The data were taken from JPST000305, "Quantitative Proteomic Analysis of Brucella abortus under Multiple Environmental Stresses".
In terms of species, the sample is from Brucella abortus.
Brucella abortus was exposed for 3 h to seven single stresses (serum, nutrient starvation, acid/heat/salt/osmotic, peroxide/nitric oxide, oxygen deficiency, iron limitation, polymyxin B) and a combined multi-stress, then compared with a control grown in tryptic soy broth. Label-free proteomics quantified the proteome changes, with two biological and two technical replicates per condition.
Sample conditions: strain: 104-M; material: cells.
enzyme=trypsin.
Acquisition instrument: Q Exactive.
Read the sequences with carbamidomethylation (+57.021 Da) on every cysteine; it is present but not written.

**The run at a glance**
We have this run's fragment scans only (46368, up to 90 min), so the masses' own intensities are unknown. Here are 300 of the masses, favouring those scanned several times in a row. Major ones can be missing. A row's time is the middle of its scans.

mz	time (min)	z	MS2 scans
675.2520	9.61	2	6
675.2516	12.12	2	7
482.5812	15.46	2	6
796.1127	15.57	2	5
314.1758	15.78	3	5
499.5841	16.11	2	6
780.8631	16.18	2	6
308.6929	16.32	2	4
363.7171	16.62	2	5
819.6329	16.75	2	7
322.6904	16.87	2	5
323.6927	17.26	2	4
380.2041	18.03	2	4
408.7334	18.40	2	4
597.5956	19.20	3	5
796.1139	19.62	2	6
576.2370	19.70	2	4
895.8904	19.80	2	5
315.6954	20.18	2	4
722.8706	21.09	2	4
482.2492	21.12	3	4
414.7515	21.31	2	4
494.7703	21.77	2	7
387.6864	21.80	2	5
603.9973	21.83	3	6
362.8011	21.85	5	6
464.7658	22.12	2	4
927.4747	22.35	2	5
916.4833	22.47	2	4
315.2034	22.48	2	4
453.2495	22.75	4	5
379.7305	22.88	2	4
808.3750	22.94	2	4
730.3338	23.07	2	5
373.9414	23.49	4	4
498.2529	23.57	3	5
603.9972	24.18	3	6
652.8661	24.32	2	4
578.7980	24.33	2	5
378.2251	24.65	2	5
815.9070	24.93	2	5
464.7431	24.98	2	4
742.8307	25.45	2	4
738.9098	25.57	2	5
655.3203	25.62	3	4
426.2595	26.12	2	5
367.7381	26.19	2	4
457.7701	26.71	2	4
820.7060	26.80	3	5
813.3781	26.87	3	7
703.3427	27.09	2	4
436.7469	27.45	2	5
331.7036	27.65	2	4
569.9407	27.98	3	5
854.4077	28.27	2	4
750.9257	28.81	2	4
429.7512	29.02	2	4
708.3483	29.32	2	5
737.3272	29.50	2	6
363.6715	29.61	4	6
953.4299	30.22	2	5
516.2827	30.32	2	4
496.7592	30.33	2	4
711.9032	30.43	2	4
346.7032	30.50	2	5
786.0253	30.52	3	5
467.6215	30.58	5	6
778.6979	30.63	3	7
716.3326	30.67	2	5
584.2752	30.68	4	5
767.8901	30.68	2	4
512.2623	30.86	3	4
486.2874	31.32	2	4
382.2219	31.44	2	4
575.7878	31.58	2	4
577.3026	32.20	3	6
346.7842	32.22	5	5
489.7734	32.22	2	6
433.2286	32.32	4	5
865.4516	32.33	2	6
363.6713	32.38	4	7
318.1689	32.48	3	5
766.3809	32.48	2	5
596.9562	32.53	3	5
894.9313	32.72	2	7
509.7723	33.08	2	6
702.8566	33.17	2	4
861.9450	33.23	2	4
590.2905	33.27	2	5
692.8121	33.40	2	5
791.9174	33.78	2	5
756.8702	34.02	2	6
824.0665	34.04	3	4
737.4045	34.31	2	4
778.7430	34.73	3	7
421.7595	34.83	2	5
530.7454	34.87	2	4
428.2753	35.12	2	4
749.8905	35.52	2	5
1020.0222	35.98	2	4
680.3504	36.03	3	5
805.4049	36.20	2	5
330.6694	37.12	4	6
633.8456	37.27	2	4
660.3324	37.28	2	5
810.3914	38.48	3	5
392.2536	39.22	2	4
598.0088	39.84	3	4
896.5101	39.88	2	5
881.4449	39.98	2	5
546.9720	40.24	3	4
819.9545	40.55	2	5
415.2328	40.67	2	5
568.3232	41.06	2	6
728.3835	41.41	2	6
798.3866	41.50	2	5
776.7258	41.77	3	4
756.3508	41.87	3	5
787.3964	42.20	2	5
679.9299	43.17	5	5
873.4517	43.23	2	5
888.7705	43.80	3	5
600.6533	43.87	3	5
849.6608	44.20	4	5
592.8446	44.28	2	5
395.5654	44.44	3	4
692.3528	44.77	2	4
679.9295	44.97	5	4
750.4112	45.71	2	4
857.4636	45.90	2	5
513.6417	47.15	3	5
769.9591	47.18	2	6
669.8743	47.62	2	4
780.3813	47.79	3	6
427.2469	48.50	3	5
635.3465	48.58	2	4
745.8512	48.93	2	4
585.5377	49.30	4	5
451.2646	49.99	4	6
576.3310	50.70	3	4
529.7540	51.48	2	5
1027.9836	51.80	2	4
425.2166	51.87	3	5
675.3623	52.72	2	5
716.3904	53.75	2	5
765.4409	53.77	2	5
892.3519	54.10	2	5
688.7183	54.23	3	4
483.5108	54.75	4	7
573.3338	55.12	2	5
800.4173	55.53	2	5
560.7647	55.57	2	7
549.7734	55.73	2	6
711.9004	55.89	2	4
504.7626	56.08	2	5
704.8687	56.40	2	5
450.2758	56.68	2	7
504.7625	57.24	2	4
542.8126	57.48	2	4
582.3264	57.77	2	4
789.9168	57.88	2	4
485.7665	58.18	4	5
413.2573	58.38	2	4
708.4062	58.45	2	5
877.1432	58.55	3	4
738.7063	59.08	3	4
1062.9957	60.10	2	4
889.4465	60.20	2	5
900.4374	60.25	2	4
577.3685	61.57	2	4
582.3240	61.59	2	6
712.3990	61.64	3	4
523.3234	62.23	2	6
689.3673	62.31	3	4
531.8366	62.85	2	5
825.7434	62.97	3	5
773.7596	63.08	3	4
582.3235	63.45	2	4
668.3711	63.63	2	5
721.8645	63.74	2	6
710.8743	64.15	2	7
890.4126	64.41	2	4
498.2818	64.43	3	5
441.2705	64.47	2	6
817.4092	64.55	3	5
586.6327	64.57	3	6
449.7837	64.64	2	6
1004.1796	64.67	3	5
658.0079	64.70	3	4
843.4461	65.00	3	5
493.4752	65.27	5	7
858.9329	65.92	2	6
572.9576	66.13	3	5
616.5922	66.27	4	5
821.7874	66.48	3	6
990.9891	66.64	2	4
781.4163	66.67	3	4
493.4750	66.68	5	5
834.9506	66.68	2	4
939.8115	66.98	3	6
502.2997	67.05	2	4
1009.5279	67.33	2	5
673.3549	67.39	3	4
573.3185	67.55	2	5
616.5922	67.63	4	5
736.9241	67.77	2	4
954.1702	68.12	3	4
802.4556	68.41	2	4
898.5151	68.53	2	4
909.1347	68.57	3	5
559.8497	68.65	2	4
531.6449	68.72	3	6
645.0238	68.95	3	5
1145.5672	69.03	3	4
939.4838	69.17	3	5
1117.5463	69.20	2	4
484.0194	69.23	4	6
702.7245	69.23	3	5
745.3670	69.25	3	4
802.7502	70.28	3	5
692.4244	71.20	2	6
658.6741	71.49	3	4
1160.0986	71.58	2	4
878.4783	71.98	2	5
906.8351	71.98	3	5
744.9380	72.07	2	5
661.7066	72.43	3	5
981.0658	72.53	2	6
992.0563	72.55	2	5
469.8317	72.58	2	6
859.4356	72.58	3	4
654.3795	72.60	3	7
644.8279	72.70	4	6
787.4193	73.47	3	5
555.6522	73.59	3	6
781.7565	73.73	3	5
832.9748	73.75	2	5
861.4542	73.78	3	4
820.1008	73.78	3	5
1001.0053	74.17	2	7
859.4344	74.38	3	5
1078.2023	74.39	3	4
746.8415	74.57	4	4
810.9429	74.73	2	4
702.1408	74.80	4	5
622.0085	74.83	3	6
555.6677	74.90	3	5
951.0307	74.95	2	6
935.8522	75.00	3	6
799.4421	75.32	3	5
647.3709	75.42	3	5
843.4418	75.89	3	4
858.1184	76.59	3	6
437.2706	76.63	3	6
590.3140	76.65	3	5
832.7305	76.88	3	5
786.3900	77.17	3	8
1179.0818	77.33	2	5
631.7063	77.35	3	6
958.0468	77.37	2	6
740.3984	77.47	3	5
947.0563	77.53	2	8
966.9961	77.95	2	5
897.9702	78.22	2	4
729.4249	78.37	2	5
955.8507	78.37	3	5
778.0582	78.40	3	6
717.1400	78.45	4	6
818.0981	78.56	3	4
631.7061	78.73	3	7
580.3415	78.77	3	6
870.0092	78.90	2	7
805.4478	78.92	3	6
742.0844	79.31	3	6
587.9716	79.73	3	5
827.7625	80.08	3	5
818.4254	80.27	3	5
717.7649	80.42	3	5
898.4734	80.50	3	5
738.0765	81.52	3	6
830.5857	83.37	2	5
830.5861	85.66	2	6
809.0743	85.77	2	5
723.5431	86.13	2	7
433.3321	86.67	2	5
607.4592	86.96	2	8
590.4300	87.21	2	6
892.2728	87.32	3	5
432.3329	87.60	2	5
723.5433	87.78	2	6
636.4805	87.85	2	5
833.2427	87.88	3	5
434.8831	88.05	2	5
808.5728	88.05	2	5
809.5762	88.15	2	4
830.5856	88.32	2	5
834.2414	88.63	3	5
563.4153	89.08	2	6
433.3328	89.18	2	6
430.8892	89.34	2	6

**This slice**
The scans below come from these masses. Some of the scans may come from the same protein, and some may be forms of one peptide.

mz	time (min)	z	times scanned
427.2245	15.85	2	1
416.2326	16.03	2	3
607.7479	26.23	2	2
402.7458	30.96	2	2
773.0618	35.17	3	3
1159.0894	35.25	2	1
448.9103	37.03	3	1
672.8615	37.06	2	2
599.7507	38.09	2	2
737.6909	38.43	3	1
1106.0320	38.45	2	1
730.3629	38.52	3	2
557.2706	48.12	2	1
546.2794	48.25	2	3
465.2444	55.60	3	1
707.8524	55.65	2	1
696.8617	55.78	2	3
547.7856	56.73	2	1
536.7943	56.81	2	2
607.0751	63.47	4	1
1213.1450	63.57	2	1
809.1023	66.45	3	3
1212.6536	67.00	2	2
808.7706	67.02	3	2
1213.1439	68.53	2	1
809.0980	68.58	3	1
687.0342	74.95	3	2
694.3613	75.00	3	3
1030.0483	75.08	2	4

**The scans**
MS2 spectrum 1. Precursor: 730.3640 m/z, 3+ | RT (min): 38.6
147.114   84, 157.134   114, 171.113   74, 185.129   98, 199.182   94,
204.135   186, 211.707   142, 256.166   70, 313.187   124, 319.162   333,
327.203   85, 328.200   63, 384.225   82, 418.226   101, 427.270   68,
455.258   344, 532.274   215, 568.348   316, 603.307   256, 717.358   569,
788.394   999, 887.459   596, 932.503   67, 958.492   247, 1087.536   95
First choice: IAQAALSTDGSSEAVANANVDGK
Confidence: 99%
Assignments:
y1 +K 147.11
y2 +G 204.14
y3 +D 319.16
y4 +V 418.23
y5 +N 532.27
y6 +A 603.31
y7 +N 717.36
y8 +A 788.39
y9 +V 887.46
y10 +A 958.49
y11 +E 1087.54
b2 +IA 185.13
b3 +Q 313.19
b4 +A 384.23
b5 +A 455.26
b6 +L 568.35
a2 157.13
a5 427.27
AV internal 171.11
AAL internal 256.17

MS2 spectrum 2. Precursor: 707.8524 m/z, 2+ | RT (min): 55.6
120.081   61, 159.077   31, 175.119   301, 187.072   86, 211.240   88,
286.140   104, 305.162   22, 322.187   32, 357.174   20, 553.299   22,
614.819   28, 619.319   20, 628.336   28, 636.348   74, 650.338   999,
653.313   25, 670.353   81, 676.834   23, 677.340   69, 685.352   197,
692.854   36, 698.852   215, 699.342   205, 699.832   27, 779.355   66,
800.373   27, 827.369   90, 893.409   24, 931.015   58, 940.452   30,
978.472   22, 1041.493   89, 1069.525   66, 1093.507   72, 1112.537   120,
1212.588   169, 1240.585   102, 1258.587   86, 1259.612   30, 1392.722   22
First choice: DAVATIGENISFR and a sodium ion in place of a proton (+21.982 Da), position not fixed by the fragments
Confidence: 90%
Assignments:
y1 +R 175.12
y2 +F 322.19
y5 +NIS 636.35
y11(2+) 614.82
y12(2+) +A 650.34
b2 +DA 187.07
b3 +V 286.14
b4 +A 357.17
b7 +TIG 628.34
b8 +E(na) 779.36
b11 +NIS 1093.51
b12 +F 1240.59
y2-17 305.16
y5-17 619.32
y7-17 827.37
y8-17 940.45
y9-17 1041.49
y10-17 1112.54
b6-18 553.30
a2 159.08
a12 1212.59
precursor-18(2+) 698.85
precursor-17(2+) 699.34
immonium F 120.08

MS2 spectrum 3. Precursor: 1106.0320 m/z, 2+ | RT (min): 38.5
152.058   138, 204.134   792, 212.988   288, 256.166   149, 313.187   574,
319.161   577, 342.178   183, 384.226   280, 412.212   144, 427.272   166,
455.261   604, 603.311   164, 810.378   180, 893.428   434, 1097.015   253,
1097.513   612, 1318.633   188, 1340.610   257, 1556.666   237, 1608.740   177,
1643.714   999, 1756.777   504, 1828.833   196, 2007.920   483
First choice: IAQAALSTDGSSEAVANANVDGK plus a sodium ion in place of a proton (+21.982 Da), site not determined
Confidence: 40%
Assignments:
y2 +GK 204.13
y3 +D 319.16
y6 +ANV 603.31
y14 1318.63
y16 +TD(na) 1556.67
y17 +S 1643.71
y18 +L 1756.78
b3 +IAQ 313.19
b4 +A 384.23
b5 +A 455.26
b9 893.43
b17 1608.74
b21 2007.92
precursor-18(2+) 1097.02
precursor-17(2+) 1097.51
AAL internal 256.17
AQAA internal 342.18

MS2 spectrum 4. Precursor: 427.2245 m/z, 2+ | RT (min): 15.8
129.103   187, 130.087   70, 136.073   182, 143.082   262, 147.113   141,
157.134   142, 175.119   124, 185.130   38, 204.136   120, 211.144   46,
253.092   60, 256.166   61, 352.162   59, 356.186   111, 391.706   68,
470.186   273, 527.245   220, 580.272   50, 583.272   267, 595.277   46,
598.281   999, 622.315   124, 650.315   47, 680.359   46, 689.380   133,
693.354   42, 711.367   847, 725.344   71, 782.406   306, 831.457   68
First choice: AALAATEGK and a sodium ion in place of a proton (+21.982 Da), position not fixed by the fragments
Confidence: 90%
Assignments:
y1 +K 147.11
y2 +G 204.14
y5 +ATE(na) 527.25
y6 +A 598.28
y7 +L 711.37
y7(2+) 356.19
y8 +A 782.41
y8(2+) 391.71
b2 +AA 143.08
b3 +L 256.17
b7 650.32
y1-18 129.10
y1-17 130.09
y6-18 580.27
y7-18 693.35
a7 622.32
AL-28 internal 157.13
AL internal 185.13

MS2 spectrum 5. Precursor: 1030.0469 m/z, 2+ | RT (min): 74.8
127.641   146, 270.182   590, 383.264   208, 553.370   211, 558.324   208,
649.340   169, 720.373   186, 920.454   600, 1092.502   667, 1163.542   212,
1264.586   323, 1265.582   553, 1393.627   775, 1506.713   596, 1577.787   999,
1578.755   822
First choice: LGVLVAIETAGDAEAAQAFGR
Confidence: 99%
Assignments:
y6 649.34
y7 +A 720.37
y9 +AE 920.45
y11 +GD 1092.50
y12 +A 1163.54
y13 +T 1264.59
y14 +E 1393.63
y15 +I 1506.71
b3 +LGV 270.18
b4 +L 383.26
b6 +VA 553.37

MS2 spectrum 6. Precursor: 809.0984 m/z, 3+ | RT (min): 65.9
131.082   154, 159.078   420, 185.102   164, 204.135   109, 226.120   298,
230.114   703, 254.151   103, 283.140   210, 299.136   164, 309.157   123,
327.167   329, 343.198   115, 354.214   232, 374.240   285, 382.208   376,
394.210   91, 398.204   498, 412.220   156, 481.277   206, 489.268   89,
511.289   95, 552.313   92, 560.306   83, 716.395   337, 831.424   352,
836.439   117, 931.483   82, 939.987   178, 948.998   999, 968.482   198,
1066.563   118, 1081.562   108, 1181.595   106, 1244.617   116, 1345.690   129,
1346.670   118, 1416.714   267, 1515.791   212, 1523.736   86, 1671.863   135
First choice: SAALSVPQGVVATYIHN(deam)GVADGLGK
Confidence: 99%
Assignments:
y2 +GK 204.14
y4 +GL 374.24
y5 +D 489.27
y6 +A 560.31
y8 +GV 716.40
y9 +N(deam) 831.42
y10 +H 968.48
y11 +I 1081.56
y14 +ATY 1416.71
y15 +V 1515.79
y17 +GV 1671.86
y17(2+) 836.44
y19(2+) +PQ 949.00
b2 +SA 159.08
b3 +A 230.11
b4 +L 343.20
y19-18(2+) 939.99
b5-18 412.22
b6-18 511.29
a2 131.08
PQ internal 226.12
PQG internal 283.14
VPQG internal 382.21
PQGVV internal 481.28
PQGVVA internal 552.31

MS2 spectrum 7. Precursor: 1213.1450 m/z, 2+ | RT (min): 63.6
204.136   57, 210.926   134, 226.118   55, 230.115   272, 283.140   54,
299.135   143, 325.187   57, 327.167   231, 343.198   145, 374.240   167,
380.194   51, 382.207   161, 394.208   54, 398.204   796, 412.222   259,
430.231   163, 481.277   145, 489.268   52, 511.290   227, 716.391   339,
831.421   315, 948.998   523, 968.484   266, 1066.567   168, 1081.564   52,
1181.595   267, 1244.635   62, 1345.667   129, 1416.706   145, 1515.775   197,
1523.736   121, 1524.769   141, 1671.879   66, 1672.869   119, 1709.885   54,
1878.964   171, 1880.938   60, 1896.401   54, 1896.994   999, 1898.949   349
The same neutral mass as scan 6, at another charge, but 2 min earlier. Recurring here: scan 6's y8, y9, y10, y11, y14, y15, y17 and y19(2+).
First choice: SAALSVPQGVVATYIHN(deam)GVADGLGK
Confidence: 99%
Assignments:
y2 +GK 204.14
y4 +GL 374.24
y5 +D 489.27
y8 +GVA 716.39
y9 +N(deam) 831.42
y10 +H 968.48
y11 +I 1081.56
y12 +Y 1244.64
y13 +T 1345.67
y14 +A 1416.71
y15 +V 1515.78
y17 +GV 1671.88
y19 +PQ 1896.99
y19(2+) 949.00
b3 +SAA 230.12
b4 +L 343.20
b5 +S 430.23
b17 1709.89
y19-18 1878.96
b4-18 325.19
b5-18 412.22
b6-18 511.29
PQ internal 226.12
PQG internal 283.14
VPQG internal 382.21
PQGVV internal 481.28
y17+i 1672.87

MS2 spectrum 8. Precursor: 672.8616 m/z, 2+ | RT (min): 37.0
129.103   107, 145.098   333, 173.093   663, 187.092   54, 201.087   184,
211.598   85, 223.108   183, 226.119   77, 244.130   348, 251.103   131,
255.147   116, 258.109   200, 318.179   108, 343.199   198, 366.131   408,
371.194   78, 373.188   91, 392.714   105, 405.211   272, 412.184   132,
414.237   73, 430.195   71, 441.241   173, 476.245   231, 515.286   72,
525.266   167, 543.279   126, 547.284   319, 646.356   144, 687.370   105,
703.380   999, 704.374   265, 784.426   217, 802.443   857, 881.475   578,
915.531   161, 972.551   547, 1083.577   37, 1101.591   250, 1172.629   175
First choice: TAAEGLVGVAASGNK
Confidence: 99%
Assignments:
y3 +GNK 318.18
y4 +S 405.21
y5 +A 476.25
y6 +A 547.28
y7 +V 646.36
y8 +G 703.38
y9 +V 802.44
y10 +L 915.53
y11 +G 972.55
y12 +E 1101.59
y13 +A 1172.63
b2 +TA 173.09
b3 +A 244.13
b5 +EG 430.20
b6 +L 543.28
y1-18 129.10
y9-18 784.43
y12-18 1083.58
b3-18 226.12
b5-18 412.18
b6-18 525.27
a2 145.10
a6 515.29
AE internal 201.09
AEG internal 258.11
AEGL internal 371.19

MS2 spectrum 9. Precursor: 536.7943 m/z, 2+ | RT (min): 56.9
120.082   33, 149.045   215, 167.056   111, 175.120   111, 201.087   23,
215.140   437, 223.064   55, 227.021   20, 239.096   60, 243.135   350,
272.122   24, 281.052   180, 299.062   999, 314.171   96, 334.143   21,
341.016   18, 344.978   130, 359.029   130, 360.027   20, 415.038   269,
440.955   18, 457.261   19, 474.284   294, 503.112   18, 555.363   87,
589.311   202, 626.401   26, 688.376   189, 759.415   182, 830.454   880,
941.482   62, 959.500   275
First choice: IEAAVDWLR
Confidence: 99%
Assignments:
y1 +R 175.12
y3 +WL 474.28
y4 +D 589.31
y5 +V 688.38
y6 +A 759.42
y7 +A 830.45
y8 +E 959.50
b2 +IE 243.14
b3 +A 314.17
y3-17 457.26
y8-18 941.48
a2 215.14
EA internal 201.09
EAA internal 272.12

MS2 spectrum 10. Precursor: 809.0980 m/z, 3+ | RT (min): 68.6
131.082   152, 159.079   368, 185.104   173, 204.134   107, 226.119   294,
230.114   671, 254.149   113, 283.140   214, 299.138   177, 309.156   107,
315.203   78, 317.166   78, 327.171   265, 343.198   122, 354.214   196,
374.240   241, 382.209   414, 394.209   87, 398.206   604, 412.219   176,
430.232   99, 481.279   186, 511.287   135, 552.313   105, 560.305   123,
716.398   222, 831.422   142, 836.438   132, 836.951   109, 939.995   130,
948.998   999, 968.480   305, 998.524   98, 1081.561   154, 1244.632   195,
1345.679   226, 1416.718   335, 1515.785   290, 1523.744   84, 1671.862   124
The same precursor as scan 6, but 3 min later. Shared peaks include that scan's y9, y10, y11, y14, y15, y17, y17(2+) and y19(2+).
First choice: SAALSVPQGVVATYIHN(deam)GVADGLGK
Confidence: 99%
Assignments:
y2 +GK 204.13
y4 +GL 374.24
y6 +AD 560.31
y8 +GV 716.40
y9 +N(deam) 831.42
y10 +H 968.48
y11 +I 1081.56
y12 +Y 1244.63
y13 +T 1345.68
y14 +A 1416.72
y15 +V 1515.79
y17 +GV 1671.86
y17(2+) 836.44
y19(2+) +PQ 949.00
y20(2+) +V 998.52
b2 +SA 159.08
b3 +A 230.11
b4 +L 343.20
b5 +S 430.23
y19-18(2+) 940.00
b5-18 412.22
b6-18 511.29
a2 131.08
a4 315.20
PQ internal 226.12
PQG internal 283.14
VPQG internal 382.21
PQGVV internal 481.28
PQGVVA internal 552.31

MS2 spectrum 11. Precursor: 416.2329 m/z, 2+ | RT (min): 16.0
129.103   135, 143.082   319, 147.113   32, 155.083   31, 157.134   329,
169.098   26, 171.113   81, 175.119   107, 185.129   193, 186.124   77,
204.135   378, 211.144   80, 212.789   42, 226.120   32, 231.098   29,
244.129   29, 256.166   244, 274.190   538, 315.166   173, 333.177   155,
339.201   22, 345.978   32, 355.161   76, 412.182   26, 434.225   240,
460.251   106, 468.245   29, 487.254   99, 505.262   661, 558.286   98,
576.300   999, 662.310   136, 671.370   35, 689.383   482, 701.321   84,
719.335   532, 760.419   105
Compared with scan 4, this peptide measures about 21.98 Da lighter. The peaks in common include scan 4's b2, b3, y1 and y2. Shifted by that mass: scan 4's y5 to 505.26, y6 to 576.30, y7 to 689.38, y8 to 760.42.
First choice: AALAATEGK
Confidence: 99%
Assignments:
y1 +K 147.11
y2 +G 204.14
y3 +E 333.18
y4 +T 434.23
y5 +A 505.26
y6 +A 576.30
y7 +L 689.38
y8 +A 760.42
b2 +AA 143.08
b3 +L 256.17
y1-18 129.10
y2-18 186.12
y3-18 315.17
y5-18 487.25
y5-18(2+) 244.13
y6-18 558.29
y7-18 671.37
AL-28 internal 157.13
AL internal 185.13
TE internal 231.10

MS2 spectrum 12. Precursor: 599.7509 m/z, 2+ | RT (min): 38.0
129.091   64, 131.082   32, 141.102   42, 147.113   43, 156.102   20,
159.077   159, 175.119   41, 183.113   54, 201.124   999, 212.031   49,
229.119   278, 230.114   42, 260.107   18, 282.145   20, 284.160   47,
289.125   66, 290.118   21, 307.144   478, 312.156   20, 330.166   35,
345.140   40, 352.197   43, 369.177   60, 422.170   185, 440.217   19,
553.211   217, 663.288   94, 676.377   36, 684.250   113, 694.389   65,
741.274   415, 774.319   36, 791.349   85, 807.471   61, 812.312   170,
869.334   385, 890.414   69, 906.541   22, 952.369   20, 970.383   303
First choice: DLTGAGMMDCK
Confidence: 99%
Assignments:
y1 +K 147.11
y2 +C 307.14
y3 +D 422.17
y4 +M 553.21
y5 +M 684.25
y6 +G 741.27
y7 +A 812.31
y8 +G 869.33
y9 +T 970.38
b2 +DL 229.12
b3 +T 330.17
y2-17 290.12
y9-18 952.37
b3-18 312.16
b4-18 369.18
b5-18 440.22
a2 201.12
TG-28 internal 131.08
TG internal 159.08
TGA internal 230.11
AGM internal 260.11
Likely co-fragmented peptide: ITHIATGIVVQCQAER [z=3] - y1 175.12, b3 352.20, y5 663.29, b7 694.39, y6 791.35, b8 807.47, y7 890.41, b9 906.54

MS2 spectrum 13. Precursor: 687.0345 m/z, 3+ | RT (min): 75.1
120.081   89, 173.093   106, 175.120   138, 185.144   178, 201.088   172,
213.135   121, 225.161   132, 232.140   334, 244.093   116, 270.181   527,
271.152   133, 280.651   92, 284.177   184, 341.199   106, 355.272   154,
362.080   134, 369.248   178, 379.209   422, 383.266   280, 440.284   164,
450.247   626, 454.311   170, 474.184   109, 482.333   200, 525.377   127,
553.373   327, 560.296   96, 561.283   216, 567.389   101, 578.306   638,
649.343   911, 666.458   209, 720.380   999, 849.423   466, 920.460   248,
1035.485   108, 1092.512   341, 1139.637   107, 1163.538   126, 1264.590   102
The same neutral mass as scan 5, in a different charge state and at about the same time. Shared peaks include scan 5's b4, b6, y6, y7, y9, y11, y12 and y13.
First choice: LGVLVAIETAGDAEAAQAFGR
Confidence: 99%
Assignments:
y1 +R 175.12
y2 +G 232.14
y3 +F 379.21
y4 +A 450.25
y5 +Q 578.31
y6 +A 649.34
y7 +A 720.38
y8 +E 849.42
y9 +A 920.46
y10 +D 1035.49
y11 +G 1092.51
y12 +A 1163.54
y13 +T 1264.59
b3 +LGV 270.18
b4 +L 383.27
b5 +V 482.33
b6 +A 553.37
b7 +I 666.46
b12 1139.64
y5-17 561.28
a4 355.27
a6 525.38
TA internal 173.09
AE internal 201.09
AGD internal 244.09
GVLV internal 369.25
immonium F 120.08

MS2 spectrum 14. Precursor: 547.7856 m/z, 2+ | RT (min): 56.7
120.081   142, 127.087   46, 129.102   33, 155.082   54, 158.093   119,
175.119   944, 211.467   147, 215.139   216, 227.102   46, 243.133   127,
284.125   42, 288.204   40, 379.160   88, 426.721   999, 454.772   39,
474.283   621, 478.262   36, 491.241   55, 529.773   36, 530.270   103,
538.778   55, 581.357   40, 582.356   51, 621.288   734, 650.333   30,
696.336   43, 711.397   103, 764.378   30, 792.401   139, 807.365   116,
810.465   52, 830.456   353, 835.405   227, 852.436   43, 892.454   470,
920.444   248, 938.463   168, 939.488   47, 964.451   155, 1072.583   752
Against scan 9, this peptide measures about 21.98 Da heavier. The peaks in common include scan 9's b2, y1 and y3. Shifted by that mass: that scan's y7 to 852.44.
First choice: IEAAVDWLR + a sodium ion in place of a proton (+21.982 Da) (site open)
Confidence: 90%
Assignments:
y1 +R 175.12
y2 +L 288.20
y3 +W 474.28
y7 852.44
y7(2+) 426.72
y8(2+) +E 491.24
b2 +IE 243.13
b6 621.29
b7 +W 807.37
b8 +L 920.44
y1-17 158.09
y6-17 764.38
y7-17 835.41
y8-17 964.45
a2 215.14
a8 892.45
precursor-18(2+) 538.78
AAVD(na) internal 379.16

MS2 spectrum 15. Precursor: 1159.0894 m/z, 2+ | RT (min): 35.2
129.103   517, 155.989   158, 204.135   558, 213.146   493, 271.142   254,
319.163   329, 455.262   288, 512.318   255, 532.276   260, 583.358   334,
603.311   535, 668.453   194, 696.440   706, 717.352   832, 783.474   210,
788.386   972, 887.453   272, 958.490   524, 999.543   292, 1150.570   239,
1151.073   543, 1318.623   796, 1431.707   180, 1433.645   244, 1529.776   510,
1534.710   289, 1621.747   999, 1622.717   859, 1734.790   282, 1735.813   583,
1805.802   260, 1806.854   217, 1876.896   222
Compared with scan 1, the neutral mass is about 128.09 Da heavier. The peaks in common include scan 1's y2, y3, y5, y6, y7, y8, y9 and y10. Shifted by that mass: that scan's b4 to 512.32 (b5 here), b5 to 583.36 (b6 here), b6 to 696.44 (b7 here).
First choice: KIAQAALSTDGSSEAVANANVDGK
Confidence: 99%
Assignments:
y2 +GK 204.14
y3 +D 319.16
y5 +NV 532.28
y6 +A 603.31
y7 +N 717.35
y8 +A 788.39
y9 +V 887.45
y10 +A 958.49
y14 1318.62
y15 +D 1433.65
y16 +T 1534.71
y17 +S 1621.75
y18 +L 1734.79
y20 +AA 1876.90
b5 512.32
b6 +A 583.36
b7 +L 696.44
b8 +S 783.47
b10 +TD 999.54
b16 1529.78
y1-18 129.10
precursor-17(2+) 1150.57
AQA internal 271.14
precursor-17(2+)+i 1151.07

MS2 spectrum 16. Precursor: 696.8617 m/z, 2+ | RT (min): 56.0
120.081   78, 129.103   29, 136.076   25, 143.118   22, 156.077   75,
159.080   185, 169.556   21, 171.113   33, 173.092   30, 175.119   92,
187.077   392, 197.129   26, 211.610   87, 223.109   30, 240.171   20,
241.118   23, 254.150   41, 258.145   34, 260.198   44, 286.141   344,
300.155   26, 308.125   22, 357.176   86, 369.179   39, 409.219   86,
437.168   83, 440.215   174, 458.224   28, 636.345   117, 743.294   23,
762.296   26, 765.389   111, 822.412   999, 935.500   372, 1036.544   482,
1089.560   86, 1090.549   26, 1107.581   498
Compared with scan 2, the neutral mass is about 21.98 Da lighter. The peaks in common include that scan's b3, b4, y1 and y5.
First choice: DAVATIGENISFR
Confidence: 99%
Assignments:
y1 +R 175.12
y3 +SF 409.22
y5 +NI 636.35
y6 +E 765.39
y7 +G 822.41
y8 +I 935.50
y9 +T 1036.54
y10 +A 1107.58
b3 +DAV 286.14
b4 +A 357.18
b5 +T 458.22
y10-18 1089.56
y10-17 1090.55
b5-18 440.22
a3 258.15
AV-28 internal 143.12
AV internal 171.11
AT internal 173.09
IGE internal 300.16
immonium F 120.08

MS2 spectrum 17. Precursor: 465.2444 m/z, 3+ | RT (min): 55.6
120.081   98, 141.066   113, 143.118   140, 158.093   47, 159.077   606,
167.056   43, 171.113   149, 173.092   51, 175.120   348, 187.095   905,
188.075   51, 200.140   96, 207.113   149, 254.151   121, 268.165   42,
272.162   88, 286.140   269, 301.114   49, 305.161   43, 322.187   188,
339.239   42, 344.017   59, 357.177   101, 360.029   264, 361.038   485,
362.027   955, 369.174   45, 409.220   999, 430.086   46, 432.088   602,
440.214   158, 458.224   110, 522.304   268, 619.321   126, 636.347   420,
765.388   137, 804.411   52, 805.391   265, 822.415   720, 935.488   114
First choice: DAVATIGENISFR isolated at M+1
Confidence: 99%
Assignments:
y1 +R 175.12
y2 +F 322.19
y3 +S 409.22
y4 +I 522.30
y5 +N 636.35
y6 +E 765.39
y7 +G 822.42
y8 +I 935.49
b3 +DAV 286.14
b4 +A 357.18
b5 +T 458.22
y1-17 158.09
y2-17 305.16
y5-17 619.32
y7-17 805.39
b5-18 440.21
a2 159.08
AV-28 internal 143.12
AV internal 171.11
AT internal 173.09
VAT-18 internal 254.15
VAT internal 272.16
GEN internal 301.11
immonium F 120.08

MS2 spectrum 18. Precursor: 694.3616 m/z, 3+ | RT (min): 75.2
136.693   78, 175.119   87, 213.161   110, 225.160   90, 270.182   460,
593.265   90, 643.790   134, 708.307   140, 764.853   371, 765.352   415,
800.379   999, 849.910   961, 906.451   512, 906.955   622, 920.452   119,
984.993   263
First choice: LGVLVAIETAGDAEAAQAFGR, carrying a sodium ion in place of a proton (+21.982 Da) at an undetermined site
Confidence: 40%
Assignments:
y1 +R 175.12
y9 920.45
y12(2+) +AGD(na) 593.27
y13(2+) +T 643.79
y14(2+) +E 708.31
y15(2+) +I 764.85
y16(2+) +A 800.38
y17(2+) +V 849.91
y18(2+) +L 906.45
b3 +LGV 270.18
VL internal 213.16
y15(2+)+i 765.35
y18(2+)+i 906.96

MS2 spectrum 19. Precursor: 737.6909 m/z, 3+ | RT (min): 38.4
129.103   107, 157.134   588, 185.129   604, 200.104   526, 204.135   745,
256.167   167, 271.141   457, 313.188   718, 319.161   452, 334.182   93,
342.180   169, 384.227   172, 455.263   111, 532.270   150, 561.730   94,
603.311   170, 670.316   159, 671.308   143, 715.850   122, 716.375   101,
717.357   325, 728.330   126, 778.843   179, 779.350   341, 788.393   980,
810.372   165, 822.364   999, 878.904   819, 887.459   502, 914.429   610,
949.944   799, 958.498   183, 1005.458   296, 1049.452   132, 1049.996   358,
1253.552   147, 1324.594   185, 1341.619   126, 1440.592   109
Against scan 1, this peptide measures about 21.98 Da heavier. The peaks in common include that scan's y2, y3, y5, y6, y7, y8, y9 and y10.
First choice: IAQAALSTDGSSEAVANANVDGK and a sodium ion in place of a proton (+21.982 Da), position not fixed by the fragments
Confidence: 90%
Assignments:
y2 +GK 204.14
y3 +D 319.16
y5 +NV 532.27
y6 +A 603.31
y7 +N 717.36
y8 +A 788.39
y9 +V 887.46
y10 +A 958.50
y15(2+) 728.33
y16(2+) +T 778.84
y17(2+) +S 822.36
y18(2+) +L 878.90
y19(2+) +A 914.43
y20(2+) +A 949.94
b2 +IA 185.13
b3 +Q 313.19
b4 +A 384.23
b5 +A 455.26
b13 1253.55
b14 +A 1324.59
y1-18 129.10
y21-17(2+) 1005.46
a2 157.13
AQ internal 200.10
AAL internal 256.17
AQA internal 271.14
AQAA internal 342.18

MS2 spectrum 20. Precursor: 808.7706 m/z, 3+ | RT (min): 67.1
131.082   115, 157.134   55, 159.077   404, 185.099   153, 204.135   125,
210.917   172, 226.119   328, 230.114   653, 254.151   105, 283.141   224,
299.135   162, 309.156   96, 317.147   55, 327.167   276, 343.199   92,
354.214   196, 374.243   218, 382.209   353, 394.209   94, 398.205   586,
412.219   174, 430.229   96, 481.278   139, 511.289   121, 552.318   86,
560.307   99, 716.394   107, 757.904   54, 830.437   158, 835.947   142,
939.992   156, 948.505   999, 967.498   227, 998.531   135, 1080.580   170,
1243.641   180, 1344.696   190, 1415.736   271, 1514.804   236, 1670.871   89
Relative to scan 10, the neutral mass is about 0.98 Da lighter. Recurring here: that scan's b2, b3, b4, b5, y2, y4, y6 and y8. Shifted by that mass: scan 10's y9 to 830.44, y10 to 967.50, y11 to 1080.58, y12 to 1243.64, y14 to 1415.74.
First choice: SAALSVPQGVVATYIHNGVADGLGK
Confidence: 99%
Assignments:
y2 +GK 204.14
y4 +GL 374.24
y6 +AD 560.31
y8 +GV 716.39
y9 +N 830.44
y10 +H 967.50
y11 +I 1080.58
y12 +Y 1243.64
y14 +AT 1415.74
y15 +V 1514.80
y15(2+) 757.90
y17 +GV 1670.87
y17(2+) 835.95
y19(2+) +PQ 948.51
b2 +SA 159.08
b3 +A 230.11
b4 +L 343.20
b5 +S 430.23
y19-17(2+) 939.99
b5-18 412.22
b6-18 511.29
a2 131.08
PQ internal 226.12
PQG internal 283.14
VPQG internal 382.21
PQGVV internal 481.28
PQGVVA internal 552.32

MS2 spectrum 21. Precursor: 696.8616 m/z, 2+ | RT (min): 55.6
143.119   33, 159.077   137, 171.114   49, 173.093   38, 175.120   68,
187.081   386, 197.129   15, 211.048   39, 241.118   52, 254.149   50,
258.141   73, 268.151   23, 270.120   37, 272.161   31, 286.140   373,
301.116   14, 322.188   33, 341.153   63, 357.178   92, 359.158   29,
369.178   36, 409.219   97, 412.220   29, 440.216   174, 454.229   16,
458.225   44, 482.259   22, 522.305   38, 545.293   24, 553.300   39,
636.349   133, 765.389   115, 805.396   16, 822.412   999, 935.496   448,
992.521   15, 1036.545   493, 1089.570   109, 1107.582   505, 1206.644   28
The same precursor as scan 16 and at about the same time. Recurring here: that scan's y1, y3, y5, y6, y7, y8, y9 and y10.
First choice: DAVATIGENISFR
Confidence: 99%
Assignments:
y1 +R 175.12
y2 +F 322.19
y3 +S 409.22
y4 +I 522.31
y5 +N 636.35
y6 +E 765.39
y7 +G 822.41
y8 +I 935.50
y9 +T 1036.55
y10 +A 1107.58
y11 +V 1206.64
b3 +DAV 286.14
b4 +A 357.18
b5 +T 458.23
y10-18 1089.57
y10-18(2+) 545.29
b5-18 440.22
b6-18 553.30
a2 159.08
AV-28 internal 143.12
AV internal 171.11
AT internal 173.09
VAT-18 internal 254.15
VAT internal 272.16
GEN internal 301.12

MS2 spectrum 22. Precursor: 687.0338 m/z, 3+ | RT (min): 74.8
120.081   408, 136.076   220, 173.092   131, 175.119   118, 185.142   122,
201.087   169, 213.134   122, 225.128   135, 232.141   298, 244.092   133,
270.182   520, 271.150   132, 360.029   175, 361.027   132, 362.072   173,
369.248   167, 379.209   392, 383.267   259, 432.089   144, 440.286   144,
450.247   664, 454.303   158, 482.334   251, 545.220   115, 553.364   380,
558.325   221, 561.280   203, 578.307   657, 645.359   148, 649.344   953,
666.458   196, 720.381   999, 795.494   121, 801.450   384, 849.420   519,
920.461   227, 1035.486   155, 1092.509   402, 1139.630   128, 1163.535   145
The same neutral mass as scan 5, at another charge and at about the same time. Shared peaks include that scan's b3, b4, y6, y7, y9, y11 and y12.
First choice: LGVLVAIETAGDAEAAQAFGR
Confidence: 99%
Assignments:
y1 +R 175.12
y2 +G 232.14
y3 +F 379.21
y4 +A 450.25
y5 +Q 578.31
y6 +A 649.34
y7 +A 720.38
y8 +E 849.42
y9 +A 920.46
y10 +D 1035.49
y11 +G 1092.51
y12 +A 1163.54
b3 +LGV 270.18
b4 +L 383.27
b5 +V 482.33
b7 +AI 666.46
b8 +E 795.49
b12 1139.63
y5-17 561.28
TA internal 173.09
AE internal 201.09
AGD internal 244.09
GVLV internal 369.25
immonium F 120.08

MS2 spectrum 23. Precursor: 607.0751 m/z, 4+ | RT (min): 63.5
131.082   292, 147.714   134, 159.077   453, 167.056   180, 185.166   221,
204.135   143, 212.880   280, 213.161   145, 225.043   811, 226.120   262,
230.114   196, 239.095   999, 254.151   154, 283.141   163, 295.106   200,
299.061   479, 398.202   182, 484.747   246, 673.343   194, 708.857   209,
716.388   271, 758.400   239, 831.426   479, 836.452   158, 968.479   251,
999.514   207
The same neutral mass as scan 10, at another charge, but 5 min earlier. Recurring here: that scan's b2, b3, y2, y8, y9, y10 and y17(2+).
First choice: SAALSVPQGVVATYIHN(deam)GVADGLGK
Confidence: 90%
Assignments:
y2 +GK 204.14
y8 716.39
y9 +N(deam) 831.43
y10 +H 968.48
y10(2+) 484.75
y13(2+) +TYI 673.34
y14(2+) +A 708.86
y15(2+) +V 758.40
y17(2+) +GV 836.45
b2 +SA 159.08
b3 +A 230.11
a2 131.08
PQ internal 226.12
PQG internal 283.14

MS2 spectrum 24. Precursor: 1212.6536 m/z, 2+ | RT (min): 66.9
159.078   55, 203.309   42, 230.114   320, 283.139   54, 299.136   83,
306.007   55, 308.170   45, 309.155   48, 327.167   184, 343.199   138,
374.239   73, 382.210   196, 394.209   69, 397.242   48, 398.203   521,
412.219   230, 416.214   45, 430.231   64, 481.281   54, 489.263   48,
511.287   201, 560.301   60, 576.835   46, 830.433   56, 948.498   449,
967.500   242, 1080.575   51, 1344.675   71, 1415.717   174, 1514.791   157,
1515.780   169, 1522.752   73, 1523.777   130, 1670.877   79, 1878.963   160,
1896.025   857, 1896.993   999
The same neutral mass as scan 20, at another charge and at about the same time. Shared peaks include that scan's y6, y9, y10, y11, y14, y15, y17 and y19(2+).
First choice: SAALSVPQGVVATYIHNGVADGLGK
Confidence: 99%
Assignments:
y4 374.24
y5 +D 489.26
y6 +A 560.30
y9 +NGV 830.43
y10 +H 967.50
y11 +I 1080.58
y13 +TY 1344.68
y14 +A 1415.72
y15 +V 1514.79
y17 +GV 1670.88
y19 +PQ 1896.03
y19(2+) 948.50
b2 +SA 159.08
b3 +A 230.11
b4 +L 343.20
b5 +S 430.23
y19-17 1878.96
b5-18 412.22
b6-18 511.29
PQG internal 283.14
VPQG internal 382.21
LSVP internal 397.24

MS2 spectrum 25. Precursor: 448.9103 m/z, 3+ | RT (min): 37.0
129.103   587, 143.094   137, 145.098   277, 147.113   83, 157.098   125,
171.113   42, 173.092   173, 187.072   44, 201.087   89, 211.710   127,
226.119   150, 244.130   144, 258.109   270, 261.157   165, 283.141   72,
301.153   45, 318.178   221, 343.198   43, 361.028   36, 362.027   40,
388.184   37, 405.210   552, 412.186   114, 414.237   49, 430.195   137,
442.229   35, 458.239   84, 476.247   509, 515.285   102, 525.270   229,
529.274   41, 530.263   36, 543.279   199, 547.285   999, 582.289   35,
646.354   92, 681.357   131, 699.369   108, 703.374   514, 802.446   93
The same neutral mass as scan 8, at another charge and at about the same time. Recurring here: that scan's b6, y3, y4, y5, y6, y7, y8 and y9.
First choice: TAAEGLVGVAASGNK
Confidence: 99%
Assignments:
y1 +K 147.11
y2 +N 261.16
y3 +G 318.18
y4 +S 405.21
y5 +A 476.25
y6 +A 547.29
y7 +V 646.35
y8 +G 703.37
y9 +V 802.45
b2 +TA 173.09
b3 +A 244.13
b5 +EG 430.20
b6 +L 543.28
b8 +VG 699.37
y1-18 129.10
y3-17 301.15
y4-17 388.18
y5-18 458.24
y6-18 529.27
y6-17 530.26
b3-18 226.12
b5-18 412.19
b6-18 525.27
b8-18 681.36
a2 145.10
a6 515.29
VG internal 157.10
GL internal 171.11
EG internal 187.07
AE internal 201.09
AEG internal 258.11

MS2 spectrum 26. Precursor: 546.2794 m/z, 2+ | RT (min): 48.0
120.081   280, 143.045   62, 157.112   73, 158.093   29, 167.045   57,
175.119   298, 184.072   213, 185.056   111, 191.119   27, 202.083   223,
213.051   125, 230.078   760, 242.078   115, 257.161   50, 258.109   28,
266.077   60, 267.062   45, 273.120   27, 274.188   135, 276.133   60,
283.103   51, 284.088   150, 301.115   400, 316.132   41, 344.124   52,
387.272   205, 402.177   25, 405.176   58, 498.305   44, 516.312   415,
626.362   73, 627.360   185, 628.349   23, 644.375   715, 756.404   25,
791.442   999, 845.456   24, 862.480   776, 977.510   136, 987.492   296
First choice: NDAFQELVR
Confidence: 99%
Assignments:
y1 +R 175.12
y2 +V 274.19
y3 +L 387.27
y4 +E 516.31
y5 +Q 644.38
y6 +F 791.44
y7 +A 862.48
y8 +D 977.51
b2 +ND 230.08
b3 +A 301.12
y1-17 158.09
y2-17 257.16
y4-18 498.31
y5-18 626.36
y7-17 845.46
b2-17 213.05
b3-18 283.10
b3-17 284.09
a2 202.08
a3 273.12
QE internal 258.11
FQ internal 276.13
FQE internal 405.18
immonium F 120.08

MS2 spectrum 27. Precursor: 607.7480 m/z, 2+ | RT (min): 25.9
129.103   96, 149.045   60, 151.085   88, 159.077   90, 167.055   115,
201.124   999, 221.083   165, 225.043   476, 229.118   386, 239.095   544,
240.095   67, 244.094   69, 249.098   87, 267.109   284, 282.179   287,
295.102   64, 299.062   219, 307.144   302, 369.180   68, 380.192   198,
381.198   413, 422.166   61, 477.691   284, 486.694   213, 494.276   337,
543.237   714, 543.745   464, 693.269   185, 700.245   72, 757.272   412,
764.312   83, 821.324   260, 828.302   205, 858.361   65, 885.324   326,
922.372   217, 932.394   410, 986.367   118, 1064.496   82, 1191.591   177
Against scan 12, this peptide measures about 15.99 Da heavier. Recurring here: that scan's b2, y2 and y3. Shifted by that mass: scan 12's y5 to 700.25, y6 to 757.27, y7 to 828.30, y8 to 885.32, y9 to 986.37.
First choice: DLTGAGMM(ox)DCK
Confidence: 65%
Other candidates: DLTGAGM(ox)MDCK (35%)
Same sequence; the site is what is uncertain.
Assignments (best match):
y2 +CK 307.14
y3 +D 422.17
y5 +MM(ox) 700.25
y6 +G 757.27
y7 +A 828.30
y8 +G 885.32
y9 +T 986.37
b2 +DL 229.12
y1-18 129.10
y6-64 693.27
y8-64 821.32
y9-64 922.37
b4-18 369.18
a2 201.12

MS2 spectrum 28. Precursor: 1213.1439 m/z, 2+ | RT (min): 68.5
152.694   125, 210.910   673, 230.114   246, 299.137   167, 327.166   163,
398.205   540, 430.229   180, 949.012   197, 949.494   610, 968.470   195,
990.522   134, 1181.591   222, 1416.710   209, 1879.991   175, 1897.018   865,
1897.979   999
First choice: SAALSVPQGVVATYIHN(deam)GVADGLGK
Confidence: 35%
Assignments:
y10 968.47
y14 1416.71
y19 1897.02
y19(2+) 949.01
b3 +SAA 230.11
b5 +LS 430.23
y19-17 1879.99

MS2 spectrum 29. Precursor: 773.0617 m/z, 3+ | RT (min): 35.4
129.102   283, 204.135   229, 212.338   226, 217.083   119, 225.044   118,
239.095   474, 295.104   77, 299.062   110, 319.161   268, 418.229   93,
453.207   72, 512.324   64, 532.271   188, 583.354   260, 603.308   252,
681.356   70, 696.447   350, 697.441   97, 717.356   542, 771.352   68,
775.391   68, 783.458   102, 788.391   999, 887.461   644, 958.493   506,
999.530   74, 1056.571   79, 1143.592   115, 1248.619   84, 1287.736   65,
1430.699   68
The same neutral mass as scan 15, in a different charge state and at about the same time. The peaks in common include scan 15's y2, y3, y5, y6, y7, y8, y9 and y10.
First choice: KIAQAALSTDGSSEAVANANVDGK
Confidence: 99%
Assignments:
y2 +GK 204.14
y3 +D 319.16
y4 +V 418.23
y5 +N 532.27
y6 +A 603.31
y7 +N 717.36
y8 +A 788.39
y9 +V 887.46
y10 +A 958.49
b5 512.32
b6 +A 583.35
b7 +L 696.45
b8 +S 783.46
b10 +TD 999.53
b11 +G 1056.57
b12 +S 1143.59
b15 +SEA 1430.70
y1-18 129.10
y8-17 771.35
TD internal 217.08

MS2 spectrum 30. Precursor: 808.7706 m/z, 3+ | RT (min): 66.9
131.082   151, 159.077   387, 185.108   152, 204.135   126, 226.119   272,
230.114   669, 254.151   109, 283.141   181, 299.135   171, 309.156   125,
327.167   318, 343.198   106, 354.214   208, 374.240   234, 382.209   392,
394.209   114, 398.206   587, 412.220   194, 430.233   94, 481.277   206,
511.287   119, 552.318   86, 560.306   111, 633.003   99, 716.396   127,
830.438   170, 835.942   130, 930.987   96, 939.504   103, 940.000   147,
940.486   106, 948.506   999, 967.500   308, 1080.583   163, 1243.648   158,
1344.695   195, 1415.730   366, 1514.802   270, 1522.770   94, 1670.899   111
The same precursor as scan 20 and at about the same time. Shared peaks include that scan's y10, y11, y12, y14, y15, y17, y17(2+) and y19(2+).
First choice: SAALSVPQGVVATYIHNGVADGLGK
Confidence: 99%
Assignments:
y2 +GK 204.14
y4 +GL 374.24
y6 +AD 560.31
y8 +GV 716.40
y9 +N 830.44
y10 +H 967.50
y11 +I 1080.58
y12 +Y 1243.65
y14 +AT 1415.73
y15 +V 1514.80
y17 +GV 1670.90
y17(2+) 835.94
y19(2+) +PQ 948.51
b2 +SA 159.08
b3 +A 230.11
b4 +L 343.20
b5 +S 430.23
y19-18(2+) 939.50
y19-17(2+) 940.00
b5-18 412.22
b6-18 511.29
a2 131.08
PQ internal 226.12
PQG internal 283.14
VPQG internal 382.21
PQGVV internal 481.28
PQGVVA internal 552.32

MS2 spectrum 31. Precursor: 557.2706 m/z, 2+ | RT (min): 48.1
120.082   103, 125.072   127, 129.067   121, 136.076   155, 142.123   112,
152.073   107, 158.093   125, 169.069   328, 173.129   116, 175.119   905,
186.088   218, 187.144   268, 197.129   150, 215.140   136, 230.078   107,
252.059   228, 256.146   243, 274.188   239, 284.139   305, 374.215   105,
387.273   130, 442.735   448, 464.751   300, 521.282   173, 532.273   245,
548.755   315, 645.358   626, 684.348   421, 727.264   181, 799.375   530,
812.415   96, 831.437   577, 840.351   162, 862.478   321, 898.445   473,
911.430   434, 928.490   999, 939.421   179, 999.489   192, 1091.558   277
Against scan 26, the neutral mass is about 21.98 Da heavier. Shared peaks include that scan's y1, y2, y3 and y7. Moved by the same mass: that scan's b2 to 252.06, y8 to 999.49.
First choice: NDAFQELVR and a sodium ion in place of a proton (+21.982 Da), position not fixed by the fragments
Confidence: 90%
Assignments:
y1 +R 175.12
y2 +V 274.19
y3 +L 387.27
y7 862.48
y8 +D(na) 999.49
b2 +ND(na) 252.06
b6 727.26
b7 +L 840.35
b8 +V 939.42
y1-17 158.09
a8 911.43
precursor-17(2+) 548.76
immonium F 120.08

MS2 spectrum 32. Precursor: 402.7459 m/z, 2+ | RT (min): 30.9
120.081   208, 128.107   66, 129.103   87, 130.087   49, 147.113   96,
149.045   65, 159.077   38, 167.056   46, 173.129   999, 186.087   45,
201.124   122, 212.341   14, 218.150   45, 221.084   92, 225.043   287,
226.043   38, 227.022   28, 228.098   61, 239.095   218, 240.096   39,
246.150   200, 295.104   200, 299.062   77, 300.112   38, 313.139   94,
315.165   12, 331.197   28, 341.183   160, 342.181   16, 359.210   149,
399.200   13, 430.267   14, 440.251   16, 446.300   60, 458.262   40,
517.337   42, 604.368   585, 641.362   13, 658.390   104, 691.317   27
First choice: SISASLVK
Confidence: 95%
Assignments:
y1 +K 147.11
y4 +SLV 446.30
y5 +A 517.34
y6 +S 604.37
b2 +SI 201.12
y1-18 129.10
y1-17 130.09
b4-18 341.18
a2 173.13
SA internal 159.08

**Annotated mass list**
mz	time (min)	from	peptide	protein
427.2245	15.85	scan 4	AALAATEGK, carrying a sodium ion in place of a proton (+21.982 Da) at an undetermined site	tsf
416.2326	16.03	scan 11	AALAATEGK	tsf
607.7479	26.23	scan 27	DLTGAGMM(ox)DCK (site uncertain)	tsf
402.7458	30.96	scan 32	SISASLVK	tsf
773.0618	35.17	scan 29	KIAQAALSTDGSSEAVANANVDGK	tsf
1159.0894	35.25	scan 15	KIAQAALSTDGSSEAVANANVDGK	tsf
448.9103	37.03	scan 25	TAAEGLVGVAASGNK	tsf
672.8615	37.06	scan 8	TAAEGLVGVAASGNK	tsf
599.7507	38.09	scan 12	DLTGAGMMDCK	tsf
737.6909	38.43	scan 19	IAQAALSTDGSSEAVANANVDGK + a sodium ion in place of a proton (+21.982 Da) (site open)	tsf
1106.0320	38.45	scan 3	IAQAALSTDGSSEAVANANVDGK and a sodium ion in place of a proton (+21.982 Da), position not fixed by the fragments (only a guess)	tsf, if the peptide is right
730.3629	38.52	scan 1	IAQAALSTDGSSEAVANANVDGK	tsf
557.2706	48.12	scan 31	NDAFQELVR plus a sodium ion in place of a proton (+21.982 Da), site not determined	tsf
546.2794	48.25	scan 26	NDAFQELVR	tsf
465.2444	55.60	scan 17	DAVATIGENISFR isolated at M+1	tsf
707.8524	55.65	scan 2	DAVATIGENISFR and a sodium ion in place of a proton (+21.982 Da), position not fixed by the fragments	tsf
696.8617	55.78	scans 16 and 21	DAVATIGENISFR	tsf
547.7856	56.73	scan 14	IEAAVDWLR plus a sodium ion in place of a proton (+21.982 Da), site not determined	tsf
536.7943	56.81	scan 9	IEAAVDWLR	tsf
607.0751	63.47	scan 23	SAALSVPQGVVATYIHN(deam)GVADGLGK	tsf
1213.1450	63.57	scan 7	SAALSVPQGVVATYIHN(deam)GVADGLGK	tsf
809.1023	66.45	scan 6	SAALSVPQGVVATYIHN(deam)GVADGLGK	tsf
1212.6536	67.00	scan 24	SAALSVPQGVVATYIHNGVADGLGK	tsf
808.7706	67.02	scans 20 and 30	SAALSVPQGVVATYIHNGVADGLGK	tsf
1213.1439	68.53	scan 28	SAALSVPQGVVATYIHN(deam)GVADGLGK (only a guess)	tsf, if the peptide is right
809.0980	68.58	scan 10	SAALSVPQGVVATYIHN(deam)GVADGLGK	tsf
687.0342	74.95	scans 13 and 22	LGVLVAIETAGDAEAAQAFGR	tsf
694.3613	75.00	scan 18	LGVLVAIETAGDAEAAQAFGR with a sodium ion in place of a proton (+21.982 Da) (unlocalised) (only a guess)	tsf, if the peptide is right
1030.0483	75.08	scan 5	LGVLVAIETAGDAEAAQAFGR	tsf

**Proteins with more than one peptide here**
- Scans 1, 2, 4, 5, 6, 7, 8, 9, 10, 11, 12, 13, 14, 15, 16, 17, 19, 20, 21, 22, 23, 24, 25, 26, 27, 29, 30, 31 and 32: 11 peptides of Elongation factor Ts (tsf, Q57CX8). These scans cover residues 2-9, 13-41, 55-69, 85-117, 125-137 and 139-184 of its 305 residues. Scans 3, 18 and 28 may belong here too.